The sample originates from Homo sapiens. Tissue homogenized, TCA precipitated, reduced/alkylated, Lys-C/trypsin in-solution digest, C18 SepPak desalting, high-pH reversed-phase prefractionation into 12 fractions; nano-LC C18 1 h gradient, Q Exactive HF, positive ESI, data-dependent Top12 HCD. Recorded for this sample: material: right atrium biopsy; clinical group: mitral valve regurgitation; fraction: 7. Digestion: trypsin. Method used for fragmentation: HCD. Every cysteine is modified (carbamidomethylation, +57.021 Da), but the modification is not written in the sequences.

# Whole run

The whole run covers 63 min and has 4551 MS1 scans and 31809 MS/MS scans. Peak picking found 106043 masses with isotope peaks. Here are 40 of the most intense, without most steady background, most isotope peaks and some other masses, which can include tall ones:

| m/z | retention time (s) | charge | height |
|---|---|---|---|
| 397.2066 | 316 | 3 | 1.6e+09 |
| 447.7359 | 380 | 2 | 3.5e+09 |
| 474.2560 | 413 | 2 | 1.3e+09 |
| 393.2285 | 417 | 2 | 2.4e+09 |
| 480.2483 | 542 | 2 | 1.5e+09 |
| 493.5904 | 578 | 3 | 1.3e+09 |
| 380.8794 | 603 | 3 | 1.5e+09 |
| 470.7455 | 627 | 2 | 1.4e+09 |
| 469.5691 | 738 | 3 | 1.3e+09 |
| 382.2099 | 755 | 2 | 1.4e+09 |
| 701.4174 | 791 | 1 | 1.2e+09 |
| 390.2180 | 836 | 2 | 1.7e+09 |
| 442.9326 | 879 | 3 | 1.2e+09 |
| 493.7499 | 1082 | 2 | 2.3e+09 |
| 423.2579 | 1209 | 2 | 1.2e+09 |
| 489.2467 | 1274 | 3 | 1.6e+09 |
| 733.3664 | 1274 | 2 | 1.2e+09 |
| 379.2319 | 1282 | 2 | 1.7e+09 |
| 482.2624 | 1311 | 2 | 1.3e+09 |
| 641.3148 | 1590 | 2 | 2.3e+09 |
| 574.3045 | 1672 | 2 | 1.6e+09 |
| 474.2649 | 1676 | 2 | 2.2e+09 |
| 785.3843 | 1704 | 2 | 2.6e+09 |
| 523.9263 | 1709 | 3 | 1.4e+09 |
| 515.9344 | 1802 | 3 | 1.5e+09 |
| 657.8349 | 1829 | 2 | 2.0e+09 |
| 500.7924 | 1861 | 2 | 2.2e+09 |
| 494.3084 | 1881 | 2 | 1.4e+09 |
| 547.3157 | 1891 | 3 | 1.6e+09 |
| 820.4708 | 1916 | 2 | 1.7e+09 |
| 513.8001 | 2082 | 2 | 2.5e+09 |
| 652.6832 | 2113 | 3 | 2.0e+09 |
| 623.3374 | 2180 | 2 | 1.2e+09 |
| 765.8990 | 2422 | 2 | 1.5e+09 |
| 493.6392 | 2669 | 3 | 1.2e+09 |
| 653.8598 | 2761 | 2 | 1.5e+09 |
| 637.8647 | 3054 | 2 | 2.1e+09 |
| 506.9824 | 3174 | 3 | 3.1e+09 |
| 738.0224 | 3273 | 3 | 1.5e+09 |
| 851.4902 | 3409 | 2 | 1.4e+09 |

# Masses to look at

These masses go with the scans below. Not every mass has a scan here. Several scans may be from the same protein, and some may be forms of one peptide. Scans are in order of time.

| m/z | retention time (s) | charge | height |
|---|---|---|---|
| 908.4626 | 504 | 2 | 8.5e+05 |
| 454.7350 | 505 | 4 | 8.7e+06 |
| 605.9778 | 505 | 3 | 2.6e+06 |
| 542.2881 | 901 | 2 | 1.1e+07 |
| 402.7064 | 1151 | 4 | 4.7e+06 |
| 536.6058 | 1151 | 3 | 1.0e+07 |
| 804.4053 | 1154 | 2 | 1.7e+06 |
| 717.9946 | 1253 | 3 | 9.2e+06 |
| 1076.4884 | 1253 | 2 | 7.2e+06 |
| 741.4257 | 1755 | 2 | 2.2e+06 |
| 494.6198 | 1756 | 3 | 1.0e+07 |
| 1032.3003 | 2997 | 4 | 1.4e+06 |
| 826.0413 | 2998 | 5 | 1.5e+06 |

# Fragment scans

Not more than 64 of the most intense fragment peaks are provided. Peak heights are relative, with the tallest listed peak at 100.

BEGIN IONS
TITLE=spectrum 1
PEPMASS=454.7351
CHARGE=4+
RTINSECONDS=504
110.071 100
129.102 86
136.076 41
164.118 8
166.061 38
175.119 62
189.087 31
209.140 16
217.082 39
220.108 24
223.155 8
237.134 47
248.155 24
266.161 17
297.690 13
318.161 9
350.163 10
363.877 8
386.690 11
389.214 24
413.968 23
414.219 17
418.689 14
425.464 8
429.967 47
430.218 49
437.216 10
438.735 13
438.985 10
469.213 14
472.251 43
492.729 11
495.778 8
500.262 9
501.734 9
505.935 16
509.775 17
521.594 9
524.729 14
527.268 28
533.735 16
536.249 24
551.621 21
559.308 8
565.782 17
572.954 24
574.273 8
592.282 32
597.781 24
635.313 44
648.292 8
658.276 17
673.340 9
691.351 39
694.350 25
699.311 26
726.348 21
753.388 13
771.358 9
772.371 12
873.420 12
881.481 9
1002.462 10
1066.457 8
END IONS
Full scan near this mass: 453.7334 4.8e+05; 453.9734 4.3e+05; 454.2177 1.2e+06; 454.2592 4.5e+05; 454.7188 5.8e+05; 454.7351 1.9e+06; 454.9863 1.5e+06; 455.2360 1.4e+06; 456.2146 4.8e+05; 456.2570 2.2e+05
Fragment annotation: {"y1 +R": 175.119, "y3 +VD": 389.214, "y4 +M(ox)": 536.249, "y5 +Y": 699.311, "y5^2+": 350.163, "y6^2+ +H": 418.689, "y7^2+ +T": 469.213, "y8 +E": 1066.457, "y8^2+": 533.735, "y9^2+ +K": 597.781, "y12^2+ +GSI": 726.348, "y13^3+ +K": 527.268, "y14^3+ +H": 572.954, "y14^4+": 429.967, "b2 +VH": 237.134, "b10^2+": 559.308, "y4-CH4SO": 472.251, "y5-CH4SO": 635.313, "y5-CH4SO^2+": 318.161, "y6-CH4SO": 772.371, "y6-CH4SO^2+": 386.690, "y7-CH4SO": 873.420, "y7-CH4SO^2+": 437.216, "y8-CH4SO": 1002.462, "y8-CH4SO^2+": 501.734, "y8-H2O^2+": 524.729, "y9-CH4SO^2+": 565.782, "y12-CH4SO^2+": 694.350, "a2": 209.140, "precursor-CH4SO^4+": 438.735, "imm H": 110.071, "imm Y": 136.076, "y14^4+ 13C": 430.218, "precursor-CH4SO^4+ 13C": 438.985}
Candidate peptides:
- VHKGSIKETHYM(ox)VDR, probability 99%

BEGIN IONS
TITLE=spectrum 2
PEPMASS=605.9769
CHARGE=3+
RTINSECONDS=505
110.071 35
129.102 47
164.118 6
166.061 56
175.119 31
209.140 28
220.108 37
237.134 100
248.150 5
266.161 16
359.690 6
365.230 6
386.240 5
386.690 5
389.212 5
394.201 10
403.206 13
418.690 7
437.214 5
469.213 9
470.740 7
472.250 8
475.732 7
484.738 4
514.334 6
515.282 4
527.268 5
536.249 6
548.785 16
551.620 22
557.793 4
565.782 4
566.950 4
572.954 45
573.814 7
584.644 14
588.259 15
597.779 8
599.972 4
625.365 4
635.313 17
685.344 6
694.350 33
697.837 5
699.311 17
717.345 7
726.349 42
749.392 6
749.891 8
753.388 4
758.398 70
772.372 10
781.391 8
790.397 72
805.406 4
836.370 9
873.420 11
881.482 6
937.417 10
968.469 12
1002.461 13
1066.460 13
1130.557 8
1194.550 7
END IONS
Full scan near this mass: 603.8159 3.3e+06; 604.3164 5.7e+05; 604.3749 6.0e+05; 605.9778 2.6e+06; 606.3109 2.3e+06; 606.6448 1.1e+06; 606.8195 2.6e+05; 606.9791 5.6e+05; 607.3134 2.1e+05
Same neutral mass as scan 1, at another charge and at about the same time. The peaks in common include scan 1's y5, y6^2+, y7^2+, y8, y9^2+, y12^2+, y13^3+ and y14^3+.
Fragment annotation: {"y1 +R": 175.119, "y3 +VD": 389.212, "y4 +M(ox)": 536.249, "y5 +Y": 699.311, "y6 +H": 836.370, "y6^2+": 418.690, "y7 +T": 937.417, "y7^2+": 469.213, "y8 +E": 1066.460, "y9 +K": 1194.550, "y9^2+": 597.779, "y11^2+ +SI": 697.837, "y12^2+ +G": 726.349, "y13^2+ +K": 790.397, "y13^3+": 527.268, "y14^3+ +H": 572.954, "b2 +VH": 237.134, "b3 +K": 365.230, "y4-CH4SO": 472.250, "y5-CH4SO": 635.313, "y6-CH4SO": 772.372, "y6-CH4SO^2+": 386.690, "y7-CH4SO": 873.420, "y7-CH4SO^2+": 437.214, "y8-CH4SO": 1002.461, "y9-CH4SO": 1130.557, "y9-CH4SO^2+": 565.782, "y12-CH4SO^2+": 694.350, "y12-H2O^2+": 717.345, "y13-CH4SO^2+": 758.398, "y13-H2O^2+": 781.391, "a2": 209.140, "precursor-CH4SO^3+": 584.644, "precursor-H2O^3+": 599.972, "HK internal": 266.161, "KGSI internal": 386.240, "imm H": 110.071}
Candidate peptides:
- VHKGSIKETHYM(ox)VDR, probability 99%

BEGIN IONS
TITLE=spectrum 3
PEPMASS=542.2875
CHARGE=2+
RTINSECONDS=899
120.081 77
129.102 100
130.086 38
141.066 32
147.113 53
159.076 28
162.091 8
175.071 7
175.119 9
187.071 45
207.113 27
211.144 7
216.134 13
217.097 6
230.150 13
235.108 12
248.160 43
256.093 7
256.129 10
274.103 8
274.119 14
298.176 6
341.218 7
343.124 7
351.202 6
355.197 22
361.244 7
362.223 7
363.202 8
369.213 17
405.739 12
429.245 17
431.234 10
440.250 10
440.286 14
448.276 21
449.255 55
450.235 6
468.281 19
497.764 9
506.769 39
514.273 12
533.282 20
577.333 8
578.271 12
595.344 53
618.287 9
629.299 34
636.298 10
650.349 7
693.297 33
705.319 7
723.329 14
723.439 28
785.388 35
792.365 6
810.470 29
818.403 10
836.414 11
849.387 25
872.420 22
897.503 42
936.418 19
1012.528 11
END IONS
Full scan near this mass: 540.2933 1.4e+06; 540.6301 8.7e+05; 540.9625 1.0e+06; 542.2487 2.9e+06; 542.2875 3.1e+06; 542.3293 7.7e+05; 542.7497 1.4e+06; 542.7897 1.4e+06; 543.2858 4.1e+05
Fragment annotation: {"y1 +K": 147.113, "y2 +T": 248.160, "y3 +L": 361.244, "y4 +S": 448.276, "y5 +F": 595.344, "y5^2+": 298.176, "y6 +K": 723.439, "y6^2+": 362.223, "y7 +S": 810.470, "y7^2+": 405.739, "y8 +S": 897.503, "y8^2+": 449.255, "y9 +D": 1012.528, "y9^2+": 506.769, "b2 +AD": 187.071, "b3 +S": 274.103, "b6 +SKF": 636.298, "b7 +S": 723.329, "b8 +L": 836.414, "y1-H2O": 129.102, "y1-NH3": 130.086, "y2-H2O": 230.150, "y5-H2O": 577.333, "y8-H2O^2+": 440.250, "y9-H2O^2+": 497.764, "b3-H2O": 256.093, "b4-H2O": 343.124, "b6-H2O": 618.287, "b7-H2O": 705.319, "b8-H2O": 818.403, "a2": 159.076, "precursor-H2O^2+": 533.282, "SS internal": 175.071, "FS-CO internal": 207.113, "SK internal": 216.134, "FS-H2O internal": 217.097, "FS internal": 235.108, "SKF internal": 363.202, "SSKF internal": 450.235, "imm F": 120.081}
Candidate peptides:
- ADSSKFSLTK, probability 99%

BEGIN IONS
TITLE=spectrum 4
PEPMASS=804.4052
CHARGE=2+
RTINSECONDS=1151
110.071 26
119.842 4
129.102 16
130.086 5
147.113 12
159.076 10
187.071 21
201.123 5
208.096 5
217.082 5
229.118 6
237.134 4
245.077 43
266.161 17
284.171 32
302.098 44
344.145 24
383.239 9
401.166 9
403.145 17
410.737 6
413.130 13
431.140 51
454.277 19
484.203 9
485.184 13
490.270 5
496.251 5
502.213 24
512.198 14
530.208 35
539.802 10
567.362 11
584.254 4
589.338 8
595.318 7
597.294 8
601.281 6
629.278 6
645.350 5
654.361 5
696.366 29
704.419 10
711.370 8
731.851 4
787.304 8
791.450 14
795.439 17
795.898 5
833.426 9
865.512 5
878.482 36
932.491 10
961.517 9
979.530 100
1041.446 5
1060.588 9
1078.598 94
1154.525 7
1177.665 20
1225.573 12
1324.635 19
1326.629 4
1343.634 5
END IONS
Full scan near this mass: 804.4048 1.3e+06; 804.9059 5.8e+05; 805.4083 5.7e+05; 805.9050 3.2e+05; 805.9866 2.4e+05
Fragment annotation: {"y1 +K": 147.113, "y2 +H": 284.171, "y3 +V": 383.239, "y4 +A": 454.277, "y5 +L": 567.362, "y6 +H": 704.419, "y7 +S": 791.450, "y8 +S": 878.482, "y9 +T": 979.530, "y9^2+": 490.270, "y10 +V": 1078.598, "y10^2+": 539.802, "y11 +V": 1177.665, "y11^2+": 589.338, "y13^2+ +DE": 711.370, "b2 +GE": 187.071, "b3 +D": 302.098, "b4 +E": 431.140, "b5 +V": 530.208, "b6 +V": 629.278, "b10": 1041.446, "b11 +L": 1154.525, "b12 +A": 1225.573, "b13 +V": 1324.635, "y1-H2O": 129.102, "y1-NH3": 130.086, "y2-H2O": 266.161, "y9-H2O": 961.517, "y10-H2O": 1060.588, "y12-NH3^2+": 645.350, "b4-H2O": 413.130, "b5-H2O": 512.198, "a2": 159.076, "a4": 403.145, "a5": 502.213, "a6": 601.281, "precursor-NH3^2+": 795.898, "VT internal": 201.123, "ED-CO internal": 217.082, "EV internal": 229.118, "VH internal": 237.134, "ED internal": 245.077, "DEV internal": 344.145, "imm H": 110.071}
Candidate peptides:
- GEDEVVTSSHLAVHK, probability 99%

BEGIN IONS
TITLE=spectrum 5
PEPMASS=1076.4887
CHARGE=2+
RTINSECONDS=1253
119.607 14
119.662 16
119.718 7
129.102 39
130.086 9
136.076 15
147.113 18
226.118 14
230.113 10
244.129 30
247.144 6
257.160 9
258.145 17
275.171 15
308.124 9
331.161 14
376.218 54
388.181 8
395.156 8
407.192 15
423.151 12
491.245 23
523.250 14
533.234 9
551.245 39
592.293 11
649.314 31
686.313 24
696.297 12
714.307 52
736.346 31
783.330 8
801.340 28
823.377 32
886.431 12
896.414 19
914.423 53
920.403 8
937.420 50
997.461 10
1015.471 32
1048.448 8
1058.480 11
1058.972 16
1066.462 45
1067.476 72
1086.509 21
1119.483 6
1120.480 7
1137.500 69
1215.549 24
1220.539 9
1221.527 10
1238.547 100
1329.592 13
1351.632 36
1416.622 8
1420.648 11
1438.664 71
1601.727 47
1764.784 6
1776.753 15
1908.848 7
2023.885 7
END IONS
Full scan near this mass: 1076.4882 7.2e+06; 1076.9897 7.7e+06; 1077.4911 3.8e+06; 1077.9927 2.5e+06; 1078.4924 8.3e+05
Fragment annotation: {"y1 +K": 147.113, "y2 +Q": 275.171, "y3 +T": 376.218, "y4 +D": 491.245, "y5 +T": 592.293, "y6 +G": 649.314, "y7 +S": 736.346, "y8 +S": 823.377, "y9 +N": 937.420, "y10 +E": 1066.462, "y11 +A": 1137.500, "y12 +T": 1238.547, "y13 +L": 1351.632, "y14 +S": 1438.664, "y15 +Y": 1601.727, "y16 +Y": 1764.784, "y18 +SG": 1908.848, "y19 +D": 2023.885, "b2 +KD": 244.129, "b3 +S": 331.161, "b4 +G": 388.181, "b5 +Y": 551.245, "b6 +Y": 714.307, "b7 +S": 801.340, "b8 +L": 914.423, "b9 +T": 1015.471, "b10 +A": 1086.509, "b11 +E": 1215.549, "b12 +N": 1329.592, "b13 +S": 1416.622, "b17": 1776.753, "y1-H2O": 129.102, "y1-NH3": 130.086, "y2-H2O": 257.160, "y2-NH3": 258.145, "y9-NH3": 920.403, "y10-H2O": 1048.448, "y11-H2O": 1119.483, "y11-NH3": 1120.480, "y12-H2O": 1220.539, "y12-NH3": 1221.527, "y14-H2O": 1420.648, "b2-H2O": 226.118, "b5-H2O": 533.234, "b6-H2O": 696.297, "b7-H2O": 783.330, "b8-H2O": 896.414, "b9-H2O": 997.461, "a5": 523.250, "a6": 686.313, "a8": 886.431, "precursor-H2O^2+": 1067.476, "TQ internal": 230.113, "SGY internal": 308.124, "DSGY internal": 423.151, "imm Y": 136.076}
Candidate peptides:
- KDSGYYSLTAENSSGTDTQK, probability 99%

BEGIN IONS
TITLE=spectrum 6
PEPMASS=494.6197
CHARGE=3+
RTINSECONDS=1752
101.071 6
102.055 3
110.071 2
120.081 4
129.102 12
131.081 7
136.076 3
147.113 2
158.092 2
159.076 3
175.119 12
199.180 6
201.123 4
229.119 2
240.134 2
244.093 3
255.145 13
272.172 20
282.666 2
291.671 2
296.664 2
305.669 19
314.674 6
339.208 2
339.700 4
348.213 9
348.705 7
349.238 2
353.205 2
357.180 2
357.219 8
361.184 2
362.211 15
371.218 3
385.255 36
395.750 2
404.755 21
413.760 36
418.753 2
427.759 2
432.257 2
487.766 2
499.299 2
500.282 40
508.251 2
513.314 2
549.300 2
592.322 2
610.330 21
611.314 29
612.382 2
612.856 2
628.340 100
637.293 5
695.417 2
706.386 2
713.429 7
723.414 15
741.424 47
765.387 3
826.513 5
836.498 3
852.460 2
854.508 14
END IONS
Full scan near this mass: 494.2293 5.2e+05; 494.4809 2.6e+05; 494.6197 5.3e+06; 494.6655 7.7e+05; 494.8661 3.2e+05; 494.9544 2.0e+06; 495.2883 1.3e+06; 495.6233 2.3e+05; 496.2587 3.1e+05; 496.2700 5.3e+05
Fragment annotation: {"y1 +R": 175.119, "y2 +P": 272.172, "y3 +L": 385.255, "y4 +D": 500.282, "y10^2+": 612.856, "b4": 513.314, "b5 +D": 628.340, "b5^2+": 314.674, "b6 +L": 741.424, "b6^2+": 371.218, "b7 +I": 854.508, "b7^2+": 427.759, "b9^2+ +QD": 549.300, "y1-NH3": 158.092, "y2-NH3": 255.145, "b2-H2O": 240.134, "b5-H2O": 610.330, "b5-NH3": 611.314, "b5-H2O^2+": 305.669, "b6-H2O": 723.414, "b6-H2O^2+": 362.211, "b7-H2O": 836.498, "b7-H2O^2+": 418.753, "a1": 102.055, "a6": 713.429, "a7": 826.513, "DL-CO internal": 201.123, "DL internal": 229.119, "QD internal": 244.093, "IQD internal": 357.180, "KRVD internal": 499.299, "imm Q": 101.071}
Candidate peptides:
- EKRVDLIQDLPR, probability 99%

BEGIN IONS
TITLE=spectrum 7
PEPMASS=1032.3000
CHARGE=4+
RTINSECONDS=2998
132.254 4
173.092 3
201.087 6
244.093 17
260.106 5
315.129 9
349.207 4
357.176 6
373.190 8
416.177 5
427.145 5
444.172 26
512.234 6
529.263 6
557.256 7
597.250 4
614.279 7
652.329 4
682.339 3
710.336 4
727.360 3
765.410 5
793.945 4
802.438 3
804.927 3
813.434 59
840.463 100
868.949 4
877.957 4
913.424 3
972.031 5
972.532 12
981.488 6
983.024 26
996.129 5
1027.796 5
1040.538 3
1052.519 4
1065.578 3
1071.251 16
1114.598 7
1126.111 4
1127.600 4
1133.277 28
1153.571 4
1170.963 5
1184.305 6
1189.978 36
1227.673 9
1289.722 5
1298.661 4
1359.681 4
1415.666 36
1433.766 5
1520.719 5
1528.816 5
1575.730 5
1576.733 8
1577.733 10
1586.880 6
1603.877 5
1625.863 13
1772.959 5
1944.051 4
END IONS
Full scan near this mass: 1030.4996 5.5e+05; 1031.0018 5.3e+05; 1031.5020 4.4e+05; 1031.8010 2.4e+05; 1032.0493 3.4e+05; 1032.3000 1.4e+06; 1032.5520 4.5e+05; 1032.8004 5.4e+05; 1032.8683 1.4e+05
Fragment annotation: {"y3 +TTK": 349.207, "y14": 1528.816, "y15 +P": 1625.863, "y15^2+": 813.434, "y16^2+ +E": 877.957, "y18^2+ +PI": 983.024, "y19^2+ +D": 1040.538, "y30^3+": 1071.251, "y32^3+ +GE": 1133.277, "y33^3+ +I": 1170.963, "y34^3+ +G": 1189.978, "y35^3+ +I": 1227.673, "b2 +AE": 201.087, "b3 +N": 315.129, "b4 +E": 444.172, "b5 +I": 557.256, "b6 +G": 614.279, "b7 +I": 727.360, "b9 +GE": 913.424, "y15-NH3^2+": 804.927, "y16-H2O^2+": 868.949, "b4-NH3": 427.145, "b6-NH3": 597.250, "b7-NH3": 710.336, "a2": 173.092, "a4": 416.177, "a5": 529.263, "EN internal": 244.093, "NEI internal": 357.176}
Candidate peptides:
- AENEIGIGEPSLPSRPVVAKDPIEPPGPPTNFRVVDTTK at M+2, probability 90%

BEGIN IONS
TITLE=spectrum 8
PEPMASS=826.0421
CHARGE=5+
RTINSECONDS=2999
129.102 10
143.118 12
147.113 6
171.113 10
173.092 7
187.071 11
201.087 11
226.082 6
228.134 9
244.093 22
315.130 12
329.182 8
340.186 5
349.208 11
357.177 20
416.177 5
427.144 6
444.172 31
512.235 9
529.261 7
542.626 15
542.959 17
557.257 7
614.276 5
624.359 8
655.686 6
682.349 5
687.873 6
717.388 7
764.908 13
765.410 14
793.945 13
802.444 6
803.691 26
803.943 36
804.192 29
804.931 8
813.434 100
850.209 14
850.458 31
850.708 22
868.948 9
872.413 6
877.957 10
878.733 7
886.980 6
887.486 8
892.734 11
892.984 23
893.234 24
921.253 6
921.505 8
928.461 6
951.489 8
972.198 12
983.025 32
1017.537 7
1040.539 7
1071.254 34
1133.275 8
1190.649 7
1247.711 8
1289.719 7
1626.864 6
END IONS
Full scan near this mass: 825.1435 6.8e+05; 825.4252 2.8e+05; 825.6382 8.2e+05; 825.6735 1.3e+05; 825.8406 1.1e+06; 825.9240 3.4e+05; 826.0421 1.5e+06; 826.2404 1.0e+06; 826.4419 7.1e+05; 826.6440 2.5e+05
Fragment annotation: {"y1 +K": 147.113, "y3 +TT": 349.208, "y12^2+": 687.873, "y14^2+ +PG": 764.908, "y15^2+ +P": 813.434, "y15^3+": 542.626, "y16^2+ +E": 877.957, "y18^2+ +PI": 983.025, "y18^3+": 655.686, "y19^2+ +D": 1040.539, "y27^3+": 972.198, "y30^3+ +PSL": 1071.254, "y32^3+ +GE": 1133.275, "b2 +AE": 201.087, "b3 +N": 315.130, "b4 +E": 444.172, "b5 +I": 557.257, "b6 +G": 614.276, "y1-H2O": 129.102, "y16-H2O^2+": 868.948, "b4-NH3": 427.144, "a2": 173.092, "a4": 416.177, "a5": 529.261, "IG-CO internal": 143.118, "IG internal": 171.113, "GE internal": 187.071, "EN-H2O internal": 226.082, "GIG internal": 228.134, "EN internal": 244.093, "PIE internal": 340.186, "NEI internal": 357.177, "y15^3+ 13C": 542.959, "y14^2+ 13C": 765.410}
Candidate peptides:
- AENEIGIGEPSLPSRPVVAKDPIEPPGPPTNFRVVDTTK at M+2, probability 90%

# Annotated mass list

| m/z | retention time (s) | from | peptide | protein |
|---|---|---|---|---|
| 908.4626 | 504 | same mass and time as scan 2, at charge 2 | VHKGSIKETHYM(ox)VDR | TTN |
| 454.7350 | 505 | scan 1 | VHKGSIKETHYM(ox)VDR | TTN |
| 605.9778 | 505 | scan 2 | VHKGSIKETHYM(ox)VDR | TTN |
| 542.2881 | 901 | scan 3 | ADSSKFSLTK | TTN |
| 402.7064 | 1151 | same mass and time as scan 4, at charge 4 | GEDEVVTSSHLAVHK | TTN |
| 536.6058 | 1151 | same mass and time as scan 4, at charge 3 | GEDEVVTSSHLAVHK | TTN |
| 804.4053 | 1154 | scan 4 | GEDEVVTSSHLAVHK | TTN |
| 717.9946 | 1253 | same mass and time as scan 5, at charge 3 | KDSGYYSLTAENSSGTDTQK | TTN |
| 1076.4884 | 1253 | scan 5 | KDSGYYSLTAENSSGTDTQK | TTN |
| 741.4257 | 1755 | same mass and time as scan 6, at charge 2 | EKRVDLIQDLPR | TTN |
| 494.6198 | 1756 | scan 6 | EKRVDLIQDLPR | TTN |
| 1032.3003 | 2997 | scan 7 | AENEIGIGEPSLPSRPVVAKDPIEPPGPPTNFRVVDTTK at M+2 | TTN |
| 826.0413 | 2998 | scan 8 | AENEIGIGEPSLPSRPVVAKDPIEPPGPPTNFRVVDTTK at M+2 | TTN |

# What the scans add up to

- Scans 1, 2, 3, 4, 5, 6, 7 and 8: 6 peptides of Titin (TTN, Q8WZ42). These scans cover residues 18879-18890, 19077-19091, 19183-19192, 19399-19437, 19862-19876 and 19891-19910 of its 34350 residues.